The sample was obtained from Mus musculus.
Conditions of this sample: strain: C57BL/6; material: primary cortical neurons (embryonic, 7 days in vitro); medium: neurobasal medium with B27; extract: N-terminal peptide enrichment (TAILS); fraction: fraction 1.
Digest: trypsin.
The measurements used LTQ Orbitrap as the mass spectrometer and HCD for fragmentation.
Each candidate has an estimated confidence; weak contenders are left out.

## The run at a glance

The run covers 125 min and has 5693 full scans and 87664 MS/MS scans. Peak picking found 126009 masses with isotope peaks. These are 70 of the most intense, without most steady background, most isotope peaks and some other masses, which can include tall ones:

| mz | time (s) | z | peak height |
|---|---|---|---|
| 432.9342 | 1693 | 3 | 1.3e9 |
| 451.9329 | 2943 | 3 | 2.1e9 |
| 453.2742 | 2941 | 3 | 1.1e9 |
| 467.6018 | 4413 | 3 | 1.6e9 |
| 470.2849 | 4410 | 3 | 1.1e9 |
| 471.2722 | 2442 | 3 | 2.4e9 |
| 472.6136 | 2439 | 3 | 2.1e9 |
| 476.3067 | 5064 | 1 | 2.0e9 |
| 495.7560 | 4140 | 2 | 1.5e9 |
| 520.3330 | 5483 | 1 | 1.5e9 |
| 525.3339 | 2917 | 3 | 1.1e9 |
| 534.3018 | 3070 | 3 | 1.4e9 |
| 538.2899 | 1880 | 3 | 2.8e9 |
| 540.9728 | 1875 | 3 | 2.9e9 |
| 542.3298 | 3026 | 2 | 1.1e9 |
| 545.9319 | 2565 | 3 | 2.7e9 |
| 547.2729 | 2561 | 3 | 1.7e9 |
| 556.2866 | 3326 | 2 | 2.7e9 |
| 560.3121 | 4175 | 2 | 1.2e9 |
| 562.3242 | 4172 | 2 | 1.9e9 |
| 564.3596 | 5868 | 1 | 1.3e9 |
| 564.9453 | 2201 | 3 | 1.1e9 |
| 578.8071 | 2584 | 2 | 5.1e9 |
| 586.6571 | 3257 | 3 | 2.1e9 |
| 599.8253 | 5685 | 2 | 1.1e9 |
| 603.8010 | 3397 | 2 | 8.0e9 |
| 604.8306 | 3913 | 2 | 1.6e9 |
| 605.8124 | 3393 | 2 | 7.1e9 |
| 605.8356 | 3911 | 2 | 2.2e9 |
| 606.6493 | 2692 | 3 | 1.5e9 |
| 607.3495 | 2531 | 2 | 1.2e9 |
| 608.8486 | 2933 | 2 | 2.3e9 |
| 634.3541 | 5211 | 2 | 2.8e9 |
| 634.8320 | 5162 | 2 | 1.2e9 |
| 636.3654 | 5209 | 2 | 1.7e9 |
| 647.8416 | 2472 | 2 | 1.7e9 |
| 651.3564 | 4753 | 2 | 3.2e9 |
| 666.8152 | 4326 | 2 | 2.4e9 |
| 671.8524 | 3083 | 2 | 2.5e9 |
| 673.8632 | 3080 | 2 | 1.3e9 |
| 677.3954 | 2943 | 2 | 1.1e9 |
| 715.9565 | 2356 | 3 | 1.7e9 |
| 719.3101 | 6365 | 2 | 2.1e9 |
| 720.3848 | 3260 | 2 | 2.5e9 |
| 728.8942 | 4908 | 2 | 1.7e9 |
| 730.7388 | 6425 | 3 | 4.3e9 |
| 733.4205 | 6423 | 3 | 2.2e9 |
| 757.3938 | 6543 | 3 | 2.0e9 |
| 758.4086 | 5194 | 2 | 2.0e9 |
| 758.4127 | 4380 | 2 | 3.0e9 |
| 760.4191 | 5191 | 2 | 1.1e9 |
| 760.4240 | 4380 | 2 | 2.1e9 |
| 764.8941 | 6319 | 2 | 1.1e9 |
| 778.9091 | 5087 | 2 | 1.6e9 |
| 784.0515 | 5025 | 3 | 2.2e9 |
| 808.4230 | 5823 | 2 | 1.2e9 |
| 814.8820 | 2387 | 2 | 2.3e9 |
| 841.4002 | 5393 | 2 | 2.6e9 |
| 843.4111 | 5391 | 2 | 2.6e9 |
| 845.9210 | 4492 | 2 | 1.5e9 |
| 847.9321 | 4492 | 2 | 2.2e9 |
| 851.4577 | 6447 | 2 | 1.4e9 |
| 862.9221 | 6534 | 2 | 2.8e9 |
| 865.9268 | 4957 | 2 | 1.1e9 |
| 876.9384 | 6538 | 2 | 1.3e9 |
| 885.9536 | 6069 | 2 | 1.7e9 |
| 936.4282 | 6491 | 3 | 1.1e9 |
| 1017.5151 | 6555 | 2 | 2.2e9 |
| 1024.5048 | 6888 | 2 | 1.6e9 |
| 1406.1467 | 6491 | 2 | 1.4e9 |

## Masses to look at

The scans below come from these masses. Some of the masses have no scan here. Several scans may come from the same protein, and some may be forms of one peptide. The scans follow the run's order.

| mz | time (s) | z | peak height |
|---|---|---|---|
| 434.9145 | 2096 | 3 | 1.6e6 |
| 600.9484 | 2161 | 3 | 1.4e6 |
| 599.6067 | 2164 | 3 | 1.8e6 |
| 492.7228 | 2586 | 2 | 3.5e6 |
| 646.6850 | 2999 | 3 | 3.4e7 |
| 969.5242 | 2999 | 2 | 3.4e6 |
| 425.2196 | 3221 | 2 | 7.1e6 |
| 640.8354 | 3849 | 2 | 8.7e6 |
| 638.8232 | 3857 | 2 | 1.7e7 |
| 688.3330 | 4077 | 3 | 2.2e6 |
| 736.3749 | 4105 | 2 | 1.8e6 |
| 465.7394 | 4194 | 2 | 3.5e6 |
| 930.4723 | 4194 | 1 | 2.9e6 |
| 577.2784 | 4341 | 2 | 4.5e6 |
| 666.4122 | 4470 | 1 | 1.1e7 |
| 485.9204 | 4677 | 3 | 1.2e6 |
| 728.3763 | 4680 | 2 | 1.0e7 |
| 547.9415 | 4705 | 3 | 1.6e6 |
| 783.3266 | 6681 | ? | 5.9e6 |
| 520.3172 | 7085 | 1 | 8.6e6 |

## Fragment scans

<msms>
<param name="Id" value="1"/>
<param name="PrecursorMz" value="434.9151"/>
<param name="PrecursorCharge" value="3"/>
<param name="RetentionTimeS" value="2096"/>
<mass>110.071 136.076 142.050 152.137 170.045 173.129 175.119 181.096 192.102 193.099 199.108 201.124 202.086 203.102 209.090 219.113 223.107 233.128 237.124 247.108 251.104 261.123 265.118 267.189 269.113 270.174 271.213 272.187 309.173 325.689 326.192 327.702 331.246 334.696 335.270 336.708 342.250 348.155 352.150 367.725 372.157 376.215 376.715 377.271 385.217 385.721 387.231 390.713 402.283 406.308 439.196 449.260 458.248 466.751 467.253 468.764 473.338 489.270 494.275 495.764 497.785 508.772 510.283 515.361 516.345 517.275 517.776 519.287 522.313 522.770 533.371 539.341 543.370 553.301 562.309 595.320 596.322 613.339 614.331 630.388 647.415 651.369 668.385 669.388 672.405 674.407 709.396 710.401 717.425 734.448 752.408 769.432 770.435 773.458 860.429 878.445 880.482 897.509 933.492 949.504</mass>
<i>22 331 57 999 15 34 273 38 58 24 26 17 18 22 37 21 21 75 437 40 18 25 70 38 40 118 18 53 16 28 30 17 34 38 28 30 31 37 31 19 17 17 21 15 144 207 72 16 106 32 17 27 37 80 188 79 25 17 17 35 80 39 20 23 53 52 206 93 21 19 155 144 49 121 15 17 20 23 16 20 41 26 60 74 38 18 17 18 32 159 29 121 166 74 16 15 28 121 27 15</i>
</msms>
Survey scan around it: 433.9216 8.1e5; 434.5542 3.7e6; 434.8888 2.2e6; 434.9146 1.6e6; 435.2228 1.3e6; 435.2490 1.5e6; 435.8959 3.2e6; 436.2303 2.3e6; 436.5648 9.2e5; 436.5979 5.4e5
Peak labels:
136.076,imm. Y
152.137,a1
175.119,y1
267.189,y4++
309.173,b2
335.270,y2
348.155,PYS internal
367.725,y6++
449.260,y7++
489.270,y8-NH3++
497.785,y8++
515.361,y4-H2O
516.345,y4-NH3
533.371,y4
553.301,y9-H2O++
562.309,y9++
630.388,y5-NH3
647.415,y5
717.425,y6-NH3
734.448,y6
880.482,y7-NH3
897.509,y7
Best hit: [+32.0564]-FEPYSNPTK[+32.0564]R (prob. 90%)

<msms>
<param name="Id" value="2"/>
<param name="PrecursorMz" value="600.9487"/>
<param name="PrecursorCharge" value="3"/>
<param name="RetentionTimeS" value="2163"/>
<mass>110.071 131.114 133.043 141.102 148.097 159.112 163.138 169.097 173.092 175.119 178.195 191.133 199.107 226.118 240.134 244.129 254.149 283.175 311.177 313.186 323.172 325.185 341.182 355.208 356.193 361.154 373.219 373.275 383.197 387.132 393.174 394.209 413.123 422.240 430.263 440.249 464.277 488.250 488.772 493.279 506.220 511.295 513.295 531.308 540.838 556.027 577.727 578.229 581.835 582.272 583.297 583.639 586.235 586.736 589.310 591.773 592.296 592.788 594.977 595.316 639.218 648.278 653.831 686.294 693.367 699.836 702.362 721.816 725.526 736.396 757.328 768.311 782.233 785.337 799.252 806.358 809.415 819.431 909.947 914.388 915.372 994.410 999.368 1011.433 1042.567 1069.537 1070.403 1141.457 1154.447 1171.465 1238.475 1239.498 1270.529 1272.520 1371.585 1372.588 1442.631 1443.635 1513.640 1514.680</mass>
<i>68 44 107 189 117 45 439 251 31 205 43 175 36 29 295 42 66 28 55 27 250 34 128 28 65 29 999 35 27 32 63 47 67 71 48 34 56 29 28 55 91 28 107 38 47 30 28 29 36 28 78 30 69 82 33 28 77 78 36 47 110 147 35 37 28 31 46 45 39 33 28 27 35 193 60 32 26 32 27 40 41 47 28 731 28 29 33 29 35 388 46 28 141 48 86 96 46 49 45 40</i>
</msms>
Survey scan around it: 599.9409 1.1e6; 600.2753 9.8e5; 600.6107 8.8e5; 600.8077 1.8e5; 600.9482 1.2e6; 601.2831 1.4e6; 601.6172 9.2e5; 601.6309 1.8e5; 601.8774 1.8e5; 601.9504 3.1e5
Peak labels:
110.071,imm. H
133.043,imm. C(cam)
141.102,AP-CO internal
163.138,a2
169.097,AP internal
173.092,AT internal
175.119,y1
191.133,b2
199.107,PT internal
226.118,AAT-H2O internal
240.134,APA internal
244.129,AAT internal
341.182,PAAT internal
355.208,y3-H2O
356.193,y3-NH3
361.154,TVC[+57.0215] internal
373.219,y3
387.132,C[+57.0215]PE internal
393.174,y6++
413.123,HC[+57.0215]D internal
430.263,b5
440.249,PAATV internal
488.250,y4
506.220,y8++
513.295,b6-H2O
531.308,b6
577.727,y9-NH3++
578.229,y9-NH3++ isotope
586.235,y9++
586.736,y9++ isotope
639.218,PEHC[+57.0215]D internal
648.278,y5
686.294,y11++
721.816,y12++
757.328,y13++
768.311,y6-NH3
785.337,y6
914.388,y7
994.410,y8-NH3
1011.433,y8
1154.447,y9-NH3
1171.465,y9
1270.529,y10
1371.585,y11
1372.588,y11 isotope
1442.631,y12
1443.635,y12 isotope
1513.640,y13
Best hit: [+32.0564]-SAPAATVC[+57.0215]PEHC[+57.0215]DPTR (prob. 90%)

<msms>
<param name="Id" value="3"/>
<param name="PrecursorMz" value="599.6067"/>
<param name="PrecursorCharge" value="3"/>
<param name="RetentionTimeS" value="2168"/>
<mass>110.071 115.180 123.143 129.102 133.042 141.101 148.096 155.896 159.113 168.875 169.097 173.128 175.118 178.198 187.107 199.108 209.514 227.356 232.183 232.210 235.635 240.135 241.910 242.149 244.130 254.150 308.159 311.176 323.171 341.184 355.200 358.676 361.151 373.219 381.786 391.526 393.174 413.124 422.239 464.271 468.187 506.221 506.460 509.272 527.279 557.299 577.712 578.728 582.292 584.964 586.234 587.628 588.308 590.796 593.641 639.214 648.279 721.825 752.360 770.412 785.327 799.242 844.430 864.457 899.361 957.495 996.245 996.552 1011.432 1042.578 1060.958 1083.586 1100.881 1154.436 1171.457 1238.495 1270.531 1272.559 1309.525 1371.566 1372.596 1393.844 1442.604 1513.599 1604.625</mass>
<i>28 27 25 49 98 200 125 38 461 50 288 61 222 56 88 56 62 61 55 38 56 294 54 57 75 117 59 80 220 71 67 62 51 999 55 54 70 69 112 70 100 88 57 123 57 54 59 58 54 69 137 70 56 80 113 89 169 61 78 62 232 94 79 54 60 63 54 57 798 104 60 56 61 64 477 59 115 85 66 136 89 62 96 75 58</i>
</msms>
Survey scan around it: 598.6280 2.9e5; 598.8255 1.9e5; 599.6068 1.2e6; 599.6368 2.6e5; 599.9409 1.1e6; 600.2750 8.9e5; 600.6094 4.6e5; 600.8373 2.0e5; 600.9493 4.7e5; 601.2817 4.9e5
Compared with scan 2, the neutral mass is about 4.03 Da lighter. Recurring here: scan 2's y8, y8++, y9, y9++, y10, y11, y12 and y12++. Moved by the same mass: scan 2's b2 to 187.107, b6 to 527.279.
Peak labels:
110.071,imm. H
133.042,imm. C(cam)
159.113,a2
169.097,b2-H2O
175.118,y1
187.107,b2
199.108,PT internal
240.135,APA internal
244.130,AAT internal
341.184,PAAT internal
355.200,b4
361.151,TVC[+57.0215] internal
373.219,y3
393.174,y6++
413.124,HC[+57.0215]D internal
506.221,y8++
509.272,b6-H2O
527.279,b6
577.712,y9-NH3++
586.234,y9++
648.279,y5
721.825,y12++
785.327,y6
1011.432,y8
1154.436,y9-NH3
1171.457,y9
1270.531,y10
1371.566,y11
1442.604,y12
Best hit: [+28.0313]-SAPAATVC[+57.0215]PEHC[+57.0215]DPTR (prob. 90%)

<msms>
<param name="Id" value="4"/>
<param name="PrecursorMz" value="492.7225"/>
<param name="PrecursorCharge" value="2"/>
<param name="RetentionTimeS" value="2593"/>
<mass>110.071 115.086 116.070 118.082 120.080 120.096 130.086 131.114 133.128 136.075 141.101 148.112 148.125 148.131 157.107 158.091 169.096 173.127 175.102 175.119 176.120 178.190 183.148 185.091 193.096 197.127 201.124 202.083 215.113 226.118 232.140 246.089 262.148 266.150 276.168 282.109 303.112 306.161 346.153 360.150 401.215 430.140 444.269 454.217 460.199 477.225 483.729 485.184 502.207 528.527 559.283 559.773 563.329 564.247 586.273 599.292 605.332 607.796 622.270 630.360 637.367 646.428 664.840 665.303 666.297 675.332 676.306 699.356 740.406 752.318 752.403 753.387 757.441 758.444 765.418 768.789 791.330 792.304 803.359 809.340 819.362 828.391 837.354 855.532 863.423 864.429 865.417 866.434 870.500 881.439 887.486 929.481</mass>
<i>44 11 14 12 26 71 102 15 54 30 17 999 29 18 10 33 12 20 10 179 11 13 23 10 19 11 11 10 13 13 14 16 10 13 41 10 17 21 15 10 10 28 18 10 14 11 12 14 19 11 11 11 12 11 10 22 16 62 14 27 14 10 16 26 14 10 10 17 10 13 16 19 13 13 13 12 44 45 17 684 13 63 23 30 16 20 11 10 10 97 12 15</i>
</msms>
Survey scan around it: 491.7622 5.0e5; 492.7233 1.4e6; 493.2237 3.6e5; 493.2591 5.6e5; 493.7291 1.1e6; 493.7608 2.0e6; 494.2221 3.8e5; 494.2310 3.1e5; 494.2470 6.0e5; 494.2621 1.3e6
Peak labels:
120.080,imm. F
148.112,a1
157.107,y1-H2O
158.091,y1-NH3
175.119,y1
176.120,y1 isotope
202.083,GSG internal
215.113,y2-NH3
232.140,y2
246.089,MN internal
303.112,GMN internal
346.153,y3-NH3
460.199,y4-NH3
477.225,y4
622.270,b6
752.318,y7
791.330,y8-H2O
809.340,y8
Best hit: [+28.0313]-FGSGMNMGR (prob. 90%)

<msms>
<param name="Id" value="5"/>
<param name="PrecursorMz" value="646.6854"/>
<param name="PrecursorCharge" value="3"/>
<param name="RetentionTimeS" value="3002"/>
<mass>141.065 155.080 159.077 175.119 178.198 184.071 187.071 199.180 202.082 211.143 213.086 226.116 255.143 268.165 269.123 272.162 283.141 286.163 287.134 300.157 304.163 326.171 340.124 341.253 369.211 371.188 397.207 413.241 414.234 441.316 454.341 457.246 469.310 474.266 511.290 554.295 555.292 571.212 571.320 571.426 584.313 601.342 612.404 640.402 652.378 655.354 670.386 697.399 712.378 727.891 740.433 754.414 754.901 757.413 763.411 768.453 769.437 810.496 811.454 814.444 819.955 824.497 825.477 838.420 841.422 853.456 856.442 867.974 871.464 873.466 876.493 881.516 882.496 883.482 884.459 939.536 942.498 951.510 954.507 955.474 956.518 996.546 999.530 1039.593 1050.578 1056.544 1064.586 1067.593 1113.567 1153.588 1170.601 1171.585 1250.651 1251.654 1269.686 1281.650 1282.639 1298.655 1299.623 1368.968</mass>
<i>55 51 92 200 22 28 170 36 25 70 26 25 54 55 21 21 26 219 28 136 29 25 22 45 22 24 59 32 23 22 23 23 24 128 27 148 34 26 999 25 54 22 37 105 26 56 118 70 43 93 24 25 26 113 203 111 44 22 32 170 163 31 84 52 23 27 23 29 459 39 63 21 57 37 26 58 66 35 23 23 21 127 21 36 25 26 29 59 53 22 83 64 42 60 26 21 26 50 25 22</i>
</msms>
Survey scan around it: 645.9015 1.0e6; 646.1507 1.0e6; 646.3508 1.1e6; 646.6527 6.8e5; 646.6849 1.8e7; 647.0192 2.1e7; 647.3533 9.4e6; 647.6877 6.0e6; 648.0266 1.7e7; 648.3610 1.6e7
Peak labels:
155.080,PG internal
159.077,a2
175.119,y1
184.071,GGS-H2O internal
187.071,b2
202.082,GGS internal
268.165,PGI internal
272.162,a3
286.163,y5++
287.134,y2-NH3
300.157,b3
304.163,y2
341.253,IAK[+28.0313] internal
397.207,PGIE internal
413.241,b4
454.341,IIAK[+28.0313] internal
457.246,y4-NH3
469.310,IAK[+28.0313]Q internal
474.266,y4
554.295,y5-NH3
571.320,y5
640.402,b6
652.378,y6-H2O
670.386,y6
727.891,y16++
754.414,y17-H2O++
754.901,y17-NH3++
757.413,y7
763.411,y17++
768.453,b7
814.444,y8
819.955,y18++
825.477,b8
853.456,y9-H2O
867.974,y19-NH3++
871.464,y9
873.466,b20-H2O++
876.493,y19++
882.496,b9
939.536,b10
942.498,y10
996.546,b11
999.530,y11
1039.593,a12
1050.578,b12-NH3
1056.544,y12
1067.593,b12
1113.567,y13
1170.601,y14
1250.651,b15-H2O
1251.654,b15-NH3
1298.655,y15
Best hit: GEIIAK[+28.0313]QGGGGAGGSVPGIER (prob. 90%)

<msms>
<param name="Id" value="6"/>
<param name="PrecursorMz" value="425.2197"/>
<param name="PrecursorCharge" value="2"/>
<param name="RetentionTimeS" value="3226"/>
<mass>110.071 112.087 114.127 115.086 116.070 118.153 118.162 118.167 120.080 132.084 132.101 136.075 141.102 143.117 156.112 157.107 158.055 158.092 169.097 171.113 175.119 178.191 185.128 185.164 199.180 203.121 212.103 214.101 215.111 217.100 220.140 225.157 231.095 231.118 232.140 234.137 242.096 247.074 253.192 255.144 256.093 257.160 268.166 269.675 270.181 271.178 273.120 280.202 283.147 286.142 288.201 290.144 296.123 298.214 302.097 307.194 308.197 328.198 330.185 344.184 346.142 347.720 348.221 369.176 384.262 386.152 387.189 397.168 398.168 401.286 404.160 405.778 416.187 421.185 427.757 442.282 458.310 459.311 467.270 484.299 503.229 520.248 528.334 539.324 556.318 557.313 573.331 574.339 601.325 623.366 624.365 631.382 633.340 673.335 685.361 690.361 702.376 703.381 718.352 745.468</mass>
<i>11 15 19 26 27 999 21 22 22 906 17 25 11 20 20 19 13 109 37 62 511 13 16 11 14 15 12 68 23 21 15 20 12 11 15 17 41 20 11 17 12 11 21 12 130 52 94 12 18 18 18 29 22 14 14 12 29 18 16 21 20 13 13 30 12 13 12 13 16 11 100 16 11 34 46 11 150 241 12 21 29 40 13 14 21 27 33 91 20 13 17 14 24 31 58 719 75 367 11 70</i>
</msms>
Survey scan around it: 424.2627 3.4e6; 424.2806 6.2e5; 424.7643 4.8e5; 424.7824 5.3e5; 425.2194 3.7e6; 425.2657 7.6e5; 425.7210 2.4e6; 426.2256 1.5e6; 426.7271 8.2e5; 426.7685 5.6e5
Peak labels:
112.087,imm. R-NH3
132.084,a1
143.117,GL-CO internal
157.107,y1-H2O
158.092,y1-NH3
171.113,GL internal
175.119,y1
203.121,VM-CO internal
217.100,b2
231.118,VM internal
247.074,MD internal
270.181,GLV internal
273.120,y2-NH3
290.144,y2
330.185,b3
346.142,VMD internal
404.160,y3-NH3
421.185,y3
503.229,y4-NH3
520.248,y4
633.340,y5
673.335,y6-NH3
690.361,y6
Best hit: [+28.0313]-MGLVMDR (prob. 90%)

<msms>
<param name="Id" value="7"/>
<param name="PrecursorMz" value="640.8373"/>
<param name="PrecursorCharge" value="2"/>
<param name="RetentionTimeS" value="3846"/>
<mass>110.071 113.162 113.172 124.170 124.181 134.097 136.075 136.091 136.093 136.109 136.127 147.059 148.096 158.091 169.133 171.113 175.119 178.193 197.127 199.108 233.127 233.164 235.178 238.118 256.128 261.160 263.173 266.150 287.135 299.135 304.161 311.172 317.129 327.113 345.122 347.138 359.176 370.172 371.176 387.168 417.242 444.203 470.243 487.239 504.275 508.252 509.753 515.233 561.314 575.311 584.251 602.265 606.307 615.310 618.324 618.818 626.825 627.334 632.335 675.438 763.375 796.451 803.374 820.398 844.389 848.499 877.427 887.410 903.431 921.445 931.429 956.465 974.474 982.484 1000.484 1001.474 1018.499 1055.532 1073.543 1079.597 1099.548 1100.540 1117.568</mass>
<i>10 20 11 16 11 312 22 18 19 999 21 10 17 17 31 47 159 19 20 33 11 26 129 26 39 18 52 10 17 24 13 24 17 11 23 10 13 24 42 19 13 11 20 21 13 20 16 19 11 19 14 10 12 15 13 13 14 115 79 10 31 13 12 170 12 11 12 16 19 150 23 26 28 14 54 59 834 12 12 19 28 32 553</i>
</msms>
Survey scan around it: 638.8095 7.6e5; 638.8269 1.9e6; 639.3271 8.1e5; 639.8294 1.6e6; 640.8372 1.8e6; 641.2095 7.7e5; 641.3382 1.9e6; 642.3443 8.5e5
Peak labels:
136.109,a1
158.091,y1-NH3
169.133,VP-CO internal
171.113,PT-CO internal
175.119,y1
197.127,VP internal
199.108,PT internal
235.178,a2
238.118,PTG-H2O internal
256.128,PTG internal
263.173,b2
287.135,y2-NH3
304.161,y2
317.129,GMGA internal
347.138,TGMG internal
387.168,PTGM internal
417.242,y3
504.275,y4
509.753,y10++
575.311,y5
615.310,y6-NH3
632.335,y6
763.375,y7
803.374,y8-NH3
820.398,y8
903.431,y9-H2O
921.445,y9
1000.484,y10-H2O
1001.474,y10-NH3
1018.499,y10
1099.548,y11-H2O
1100.540,y11-NH3
1117.568,y11
Best hit: [+32.0564]-MVPTGMGASLER (prob. 90%)

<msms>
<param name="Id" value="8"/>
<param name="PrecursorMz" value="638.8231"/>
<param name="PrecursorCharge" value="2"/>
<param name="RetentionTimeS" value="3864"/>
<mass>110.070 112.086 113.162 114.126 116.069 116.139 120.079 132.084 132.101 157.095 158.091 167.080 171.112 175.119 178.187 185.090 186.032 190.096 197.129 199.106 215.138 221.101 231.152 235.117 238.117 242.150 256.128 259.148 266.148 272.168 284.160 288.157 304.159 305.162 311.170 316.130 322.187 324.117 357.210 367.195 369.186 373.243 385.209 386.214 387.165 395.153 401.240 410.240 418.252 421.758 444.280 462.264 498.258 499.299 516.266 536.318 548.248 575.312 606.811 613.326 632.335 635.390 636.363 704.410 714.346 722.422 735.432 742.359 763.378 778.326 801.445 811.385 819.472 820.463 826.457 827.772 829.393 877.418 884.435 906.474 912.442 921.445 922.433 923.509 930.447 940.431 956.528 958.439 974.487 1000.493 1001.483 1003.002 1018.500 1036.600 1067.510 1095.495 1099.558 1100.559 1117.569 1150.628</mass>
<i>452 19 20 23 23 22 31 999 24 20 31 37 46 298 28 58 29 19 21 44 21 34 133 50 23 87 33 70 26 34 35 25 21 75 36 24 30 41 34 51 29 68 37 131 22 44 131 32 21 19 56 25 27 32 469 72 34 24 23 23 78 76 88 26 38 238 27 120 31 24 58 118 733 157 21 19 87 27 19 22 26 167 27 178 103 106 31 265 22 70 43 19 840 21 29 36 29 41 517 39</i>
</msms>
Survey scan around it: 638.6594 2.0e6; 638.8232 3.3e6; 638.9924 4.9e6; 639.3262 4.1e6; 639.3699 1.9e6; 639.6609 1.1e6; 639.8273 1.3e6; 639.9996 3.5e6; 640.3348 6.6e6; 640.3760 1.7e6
Relative to scan 7, this peptide measures about 4.03 Da lighter. Recurring here: that scan's y1, y2, y5, y6, y7, y9, y10 and y11. Moved by the same mass: that scan's b2 to 259.148.
Peak labels:
112.086,imm. R-NH3
132.084,a1
158.091,y1-NH3
175.119,y1
231.152,a2
238.117,PTG-H2O internal
256.128,PTG internal
259.148,b2
304.159,y2
575.312,y5
632.335,y6
763.378,y7
921.445,y9
1000.493,y10-H2O
1018.500,y10
1099.558,y11-H2O
1117.569,y11
Best hit: [+28.0313]-MVPTGMGASLER (prob. 90%)

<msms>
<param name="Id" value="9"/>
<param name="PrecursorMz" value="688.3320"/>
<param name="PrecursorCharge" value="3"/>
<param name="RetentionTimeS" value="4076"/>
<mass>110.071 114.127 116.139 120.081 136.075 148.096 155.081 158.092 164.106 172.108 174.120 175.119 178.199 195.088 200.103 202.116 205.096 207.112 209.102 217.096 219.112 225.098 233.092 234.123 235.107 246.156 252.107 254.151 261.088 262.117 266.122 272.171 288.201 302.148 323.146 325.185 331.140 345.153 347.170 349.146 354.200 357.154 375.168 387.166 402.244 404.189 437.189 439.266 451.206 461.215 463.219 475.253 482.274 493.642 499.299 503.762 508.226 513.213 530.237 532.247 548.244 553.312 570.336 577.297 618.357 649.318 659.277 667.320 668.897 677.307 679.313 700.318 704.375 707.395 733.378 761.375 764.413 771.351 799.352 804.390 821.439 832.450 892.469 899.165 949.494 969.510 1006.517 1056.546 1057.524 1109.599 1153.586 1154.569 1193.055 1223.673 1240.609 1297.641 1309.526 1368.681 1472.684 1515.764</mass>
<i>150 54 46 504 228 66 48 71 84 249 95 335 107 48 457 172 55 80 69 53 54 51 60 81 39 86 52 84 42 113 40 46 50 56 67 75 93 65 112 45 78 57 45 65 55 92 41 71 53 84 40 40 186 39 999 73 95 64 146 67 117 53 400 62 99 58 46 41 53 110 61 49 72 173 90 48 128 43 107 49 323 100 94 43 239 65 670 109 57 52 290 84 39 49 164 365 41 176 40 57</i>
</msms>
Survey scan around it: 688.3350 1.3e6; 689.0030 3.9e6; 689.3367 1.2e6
Peak labels:
110.071,imm. H
120.081,imm. F
155.081,PG internal
158.092,y1-NH3
172.108,a2
175.119,y1
195.088,GH internal
200.103,b2
205.096,FG internal
207.112,SF-CO internal
209.102,HA internal
217.096,SF-H2O internal
219.112,FA internal
234.123,NF-CO internal
235.107,SF internal
246.156,y2
252.107,GGH internal
254.151,PGV internal
262.117,NF internal
266.122,GHA internal
323.146,AGGH internal
325.185,APGV internal
347.170,b3
354.200,y7++
387.166,b4-NH3
402.244,y4
404.189,b4
461.215,b5
475.253,y11++
482.274,y5-NH3
499.299,y5
503.762,y12++
530.237,b6-H2O
548.244,b6
553.312,y6-NH3
570.336,y6
577.297,y13++
649.318,y15++
677.307,b7-H2O
707.395,y7
764.413,y8
821.439,y9
892.469,y10
949.494,y11
1006.517,y12
1153.586,y13
1240.609,y14
1297.641,y15
1368.681,y16
1515.764,y17
Best hit: [+28.0313]-GNFGGSFAGSFGGAGGHAPGVAR (prob. 90%)

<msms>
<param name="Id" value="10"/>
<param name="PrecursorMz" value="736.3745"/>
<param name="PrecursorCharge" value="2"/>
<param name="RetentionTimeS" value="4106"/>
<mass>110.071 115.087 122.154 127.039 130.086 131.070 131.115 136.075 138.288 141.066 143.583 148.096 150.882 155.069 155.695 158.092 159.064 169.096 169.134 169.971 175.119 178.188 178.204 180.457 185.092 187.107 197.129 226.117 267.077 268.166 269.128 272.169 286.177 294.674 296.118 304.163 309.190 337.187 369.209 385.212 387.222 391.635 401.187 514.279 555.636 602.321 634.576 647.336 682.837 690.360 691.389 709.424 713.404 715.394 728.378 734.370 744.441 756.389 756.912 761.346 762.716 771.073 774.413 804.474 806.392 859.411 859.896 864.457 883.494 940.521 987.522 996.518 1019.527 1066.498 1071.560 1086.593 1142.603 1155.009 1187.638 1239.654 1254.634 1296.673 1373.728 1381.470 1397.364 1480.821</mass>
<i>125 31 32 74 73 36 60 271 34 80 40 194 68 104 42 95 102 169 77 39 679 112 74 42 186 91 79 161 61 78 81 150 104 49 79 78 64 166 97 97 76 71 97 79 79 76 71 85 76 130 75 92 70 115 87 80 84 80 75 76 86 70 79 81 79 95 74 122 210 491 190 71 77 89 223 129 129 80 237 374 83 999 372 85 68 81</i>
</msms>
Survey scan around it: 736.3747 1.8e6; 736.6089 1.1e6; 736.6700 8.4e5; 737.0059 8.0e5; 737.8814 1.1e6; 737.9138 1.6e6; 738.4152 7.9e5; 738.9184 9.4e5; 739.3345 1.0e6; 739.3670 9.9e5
Peak labels:
158.092,y1-NH3
169.096,b2-CH4SO
175.119,y1
226.117,GPA internal
304.163,y2
337.187,b4-CH4SO
385.212,y8-NH3++
401.187,b4
602.321,y6
883.494,y9
940.521,y10
1071.560,y11
1142.603,y12
1239.654,y13
1296.673,y14
Best hit: [+28.0313]-M[+15.9949]GPAMGPALGAGIER (prob. 90%)

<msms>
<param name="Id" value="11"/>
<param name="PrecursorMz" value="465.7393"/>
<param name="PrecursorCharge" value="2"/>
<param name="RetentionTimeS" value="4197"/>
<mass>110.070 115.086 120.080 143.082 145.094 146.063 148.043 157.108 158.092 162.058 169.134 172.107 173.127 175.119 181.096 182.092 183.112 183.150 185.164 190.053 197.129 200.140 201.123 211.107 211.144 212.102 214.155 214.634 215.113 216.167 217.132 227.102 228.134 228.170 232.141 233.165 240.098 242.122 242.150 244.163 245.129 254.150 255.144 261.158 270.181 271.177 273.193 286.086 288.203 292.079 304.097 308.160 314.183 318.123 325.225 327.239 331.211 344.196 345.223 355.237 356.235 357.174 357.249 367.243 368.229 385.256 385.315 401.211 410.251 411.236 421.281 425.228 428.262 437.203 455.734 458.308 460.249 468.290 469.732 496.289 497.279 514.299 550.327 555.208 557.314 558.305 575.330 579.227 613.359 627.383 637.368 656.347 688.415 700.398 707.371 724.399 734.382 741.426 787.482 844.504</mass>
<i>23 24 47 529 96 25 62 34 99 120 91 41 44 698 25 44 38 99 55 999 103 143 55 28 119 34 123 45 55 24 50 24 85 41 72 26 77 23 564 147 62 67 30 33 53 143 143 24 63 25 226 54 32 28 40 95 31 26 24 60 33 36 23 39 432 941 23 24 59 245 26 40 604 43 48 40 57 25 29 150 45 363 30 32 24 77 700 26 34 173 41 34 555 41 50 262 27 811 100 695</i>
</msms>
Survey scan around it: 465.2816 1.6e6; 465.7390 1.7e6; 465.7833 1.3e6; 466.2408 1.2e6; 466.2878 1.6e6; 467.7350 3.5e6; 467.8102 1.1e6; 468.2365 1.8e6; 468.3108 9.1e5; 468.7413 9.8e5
Peak labels:
157.108,y1-H2O
158.092,y1-NH3
162.058,a1
175.119,y1
183.150,PL-CO internal
190.053,b1
200.140,NL-CO internal
211.144,PL internal
227.102,EP internal
228.134,NL internal
240.098,b2-CH4SO
271.177,y2-NH3
286.086,b2-H2O
288.203,y2
304.097,b2
357.174,NLE internal
367.243,y3-H2O
368.229,y3-NH3
385.256,y3
496.289,y4-H2O
514.299,y4
627.383,y5
724.399,y6-NH3
741.426,y6
Best hit: [+42.0106]-M[+15.9949]NLEPLR (prob. 99%)

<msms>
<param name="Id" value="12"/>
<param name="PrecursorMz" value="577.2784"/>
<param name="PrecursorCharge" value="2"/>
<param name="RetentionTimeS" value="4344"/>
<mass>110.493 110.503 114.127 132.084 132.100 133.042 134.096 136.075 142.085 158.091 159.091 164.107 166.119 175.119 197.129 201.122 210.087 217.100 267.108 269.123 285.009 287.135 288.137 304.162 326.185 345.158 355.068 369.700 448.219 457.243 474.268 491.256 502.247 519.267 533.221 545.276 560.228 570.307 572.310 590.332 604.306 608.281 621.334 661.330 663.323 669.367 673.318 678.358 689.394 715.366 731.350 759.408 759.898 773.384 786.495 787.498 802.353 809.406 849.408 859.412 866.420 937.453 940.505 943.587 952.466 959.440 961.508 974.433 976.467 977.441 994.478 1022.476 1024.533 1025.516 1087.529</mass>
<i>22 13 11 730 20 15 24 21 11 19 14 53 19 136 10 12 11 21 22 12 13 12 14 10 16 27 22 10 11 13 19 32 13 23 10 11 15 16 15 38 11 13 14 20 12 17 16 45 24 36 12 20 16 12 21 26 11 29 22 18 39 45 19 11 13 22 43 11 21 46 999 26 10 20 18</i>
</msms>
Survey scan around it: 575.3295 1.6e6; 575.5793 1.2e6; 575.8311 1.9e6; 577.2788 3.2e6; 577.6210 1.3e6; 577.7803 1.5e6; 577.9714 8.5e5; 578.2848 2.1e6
Peak labels:
132.084,a1
158.091,y1-NH3
175.119,y1
217.100,b2
287.135,y2-NH3
288.137,b3
304.162,y2
345.158,b4
457.243,y4-NH3
474.268,y4
533.221,b6
604.306,y5-NH3
621.334,y5
661.330,y6-NH3
678.358,y6
866.420,y8
937.453,y9
976.467,y10-H2O
994.478,y10
Best hit: [+28.0313]-MGAGMGFGLER (prob. 90%)

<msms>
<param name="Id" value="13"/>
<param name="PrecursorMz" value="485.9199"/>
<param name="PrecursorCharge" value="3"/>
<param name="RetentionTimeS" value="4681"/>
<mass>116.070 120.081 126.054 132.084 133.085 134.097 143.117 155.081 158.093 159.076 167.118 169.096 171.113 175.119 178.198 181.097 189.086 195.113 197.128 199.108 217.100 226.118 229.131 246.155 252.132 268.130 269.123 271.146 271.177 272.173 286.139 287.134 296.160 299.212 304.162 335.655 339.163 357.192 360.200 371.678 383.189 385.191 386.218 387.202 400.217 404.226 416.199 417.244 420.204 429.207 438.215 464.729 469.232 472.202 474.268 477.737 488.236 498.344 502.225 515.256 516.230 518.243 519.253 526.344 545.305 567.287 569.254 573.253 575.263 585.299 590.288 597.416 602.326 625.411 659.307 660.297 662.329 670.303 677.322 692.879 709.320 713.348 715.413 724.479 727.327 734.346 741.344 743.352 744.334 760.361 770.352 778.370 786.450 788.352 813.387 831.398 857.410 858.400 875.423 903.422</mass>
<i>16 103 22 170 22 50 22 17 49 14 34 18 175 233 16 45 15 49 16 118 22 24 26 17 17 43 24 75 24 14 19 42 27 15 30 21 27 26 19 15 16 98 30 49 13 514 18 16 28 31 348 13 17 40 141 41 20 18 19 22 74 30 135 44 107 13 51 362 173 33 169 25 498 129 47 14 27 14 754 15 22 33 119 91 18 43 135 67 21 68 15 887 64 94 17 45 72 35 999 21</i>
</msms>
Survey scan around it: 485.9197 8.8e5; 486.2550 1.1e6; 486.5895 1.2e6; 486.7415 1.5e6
Against scan 10, this peptide measures about 16.00 Da lighter. The peaks in common include scan 10's y1, y2 and y6. Moved by the same mass: that scan's b4 to 385.191.
Peak labels:
132.084,a1
158.093,y1-NH3
175.119,y1
217.100,b2
226.118,GPA internal
287.134,y2-NH3
304.162,y2
385.191,b4
400.217,y3-NH3
417.244,y3
474.268,y4
488.236,a5
516.230,b5
545.305,y5
573.253,b6
585.299,y6-NH3
602.326,y6
670.303,b7
713.348,a8
715.413,y7
741.344,b8
786.450,y8
Best hit: [+28.0313]-MGPAMGPALGAGIER (prob. 90%)

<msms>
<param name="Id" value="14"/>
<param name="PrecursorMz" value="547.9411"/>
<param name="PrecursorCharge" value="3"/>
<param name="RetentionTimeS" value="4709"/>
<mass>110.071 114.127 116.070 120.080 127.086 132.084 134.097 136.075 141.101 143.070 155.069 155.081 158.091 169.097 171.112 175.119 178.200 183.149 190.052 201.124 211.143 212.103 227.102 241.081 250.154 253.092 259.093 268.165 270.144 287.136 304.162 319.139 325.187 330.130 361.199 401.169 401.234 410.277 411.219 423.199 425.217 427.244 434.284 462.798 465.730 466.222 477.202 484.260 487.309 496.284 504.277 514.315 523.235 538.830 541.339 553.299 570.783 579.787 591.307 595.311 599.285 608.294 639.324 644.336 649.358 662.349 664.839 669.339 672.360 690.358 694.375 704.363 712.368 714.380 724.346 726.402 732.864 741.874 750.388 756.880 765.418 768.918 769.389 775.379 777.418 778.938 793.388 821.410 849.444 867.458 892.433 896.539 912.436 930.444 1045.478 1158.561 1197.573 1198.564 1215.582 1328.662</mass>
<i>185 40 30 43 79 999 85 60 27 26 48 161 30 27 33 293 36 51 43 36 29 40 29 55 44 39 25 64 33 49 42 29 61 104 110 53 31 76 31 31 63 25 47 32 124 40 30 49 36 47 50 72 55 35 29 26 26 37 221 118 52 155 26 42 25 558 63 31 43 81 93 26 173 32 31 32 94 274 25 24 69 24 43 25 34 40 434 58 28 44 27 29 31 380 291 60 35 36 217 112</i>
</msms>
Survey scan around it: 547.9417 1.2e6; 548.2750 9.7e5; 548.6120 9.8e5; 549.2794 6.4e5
Peak labels:
110.071,imm. H
127.086,GP-CO internal
132.084,a1
155.081,GP internal
158.091,y1-NH3
171.112,LG internal
175.119,y1
183.149,PL-CO internal
201.124,SI internal
211.143,PL internal
253.092,DH internal
268.165,GPL internal
287.136,y2-NH3
304.162,y2
325.187,GPLG internal
423.199,GLDH internal
425.217,b8++
427.244,b4
465.730,y8++
484.260,b5
504.277,y4
523.235,y9++
570.783,y10-H2O++
579.787,y10++
591.307,y5
599.285,y11-H2O++
608.294,y11++
644.336,y6-H2O
662.349,y6
664.839,y12++
704.363,y13-H2O++
712.368,b7
732.864,y14-H2O++
741.874,y14++
775.379,y7-H2O
793.388,y7
821.410,precursor++
849.444,b8
912.436,y8-H2O
930.444,y8
1045.478,y9
1158.561,y10
1197.573,y11-H2O
1198.564,y11-NH3
1215.582,y11
1328.662,y12
Best hit: [+28.0313]-MGPLGLDHMASSIER (prob. 90%)

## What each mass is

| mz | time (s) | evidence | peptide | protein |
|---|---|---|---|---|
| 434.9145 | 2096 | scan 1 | [+32.0564]-FEPYSNPTK[+32.0564]R | Hnrnpm |
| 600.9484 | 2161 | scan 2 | [+32.0564]-SAPAATVC[+57.0215]PEHC[+57.0215]DPTR | Htra1 |
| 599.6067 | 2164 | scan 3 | [+28.0313]-SAPAATVC[+57.0215]PEHC[+57.0215]DPTR | Htra1 |
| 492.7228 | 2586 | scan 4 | [+28.0313]-FGSGMNMGR | Hnrnpm |
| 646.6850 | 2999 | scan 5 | GEIIAK[+28.0313]QGGGGAGGSVPGIER | Hnrnpm |
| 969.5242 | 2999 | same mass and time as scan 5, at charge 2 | GEIIAK[+28.0313]QGGGGAGGSVPGIER | Hnrnpm |
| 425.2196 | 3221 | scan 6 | [+28.0313]-MGLVMDR | Hnrnpm |
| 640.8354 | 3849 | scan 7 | [+32.0564]-MVPTGMGASLER | Hnrnpm |
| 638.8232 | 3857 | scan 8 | [+28.0313]-MVPTGMGASLER | Hnrnpm |
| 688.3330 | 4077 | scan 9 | [+28.0313]-GNFGGSFAGSFGGAGGHAPGVAR | Hnrnpm |
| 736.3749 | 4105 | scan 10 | [+28.0313]-M[+15.9949]GPAMGPALGAGIER | Hnrnpm |
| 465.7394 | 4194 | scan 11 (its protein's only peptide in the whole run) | [+42.0106]-M[+15.9949]NLEPLR | Cdc16 (rests on one peptide) |
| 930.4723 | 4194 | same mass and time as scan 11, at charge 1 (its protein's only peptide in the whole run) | [+42.0106]-M[+15.9949]NLEPLR | Cdc16 (rests on one peptide) |
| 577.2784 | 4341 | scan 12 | [+28.0313]-MGAGMGFGLER | Hnrnpm |
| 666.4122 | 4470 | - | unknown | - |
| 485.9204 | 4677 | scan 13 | [+28.0313]-MGPAMGPALGAGIER | Hnrnpm |
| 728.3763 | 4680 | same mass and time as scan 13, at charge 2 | [+28.0313]-MGPAMGPALGAGIER | Hnrnpm |
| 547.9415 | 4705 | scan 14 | [+28.0313]-MGPLGLDHMASSIER | Hnrnpm |
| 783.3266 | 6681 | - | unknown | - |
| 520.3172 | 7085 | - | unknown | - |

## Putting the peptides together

- Scans 1, 4, 5, 6, 7, 8, 9, 10, 12, 13 and 14: 9 peptides of Heterogeneous nuclear ribonucleoprotein M (Hnrnpm, Q9D0E1). These scans cover residues 60-69, 362-370, 382-402, 436-442, 456-470, 485-495, 531-542, 591-605 and 627-649 of its 729 residues.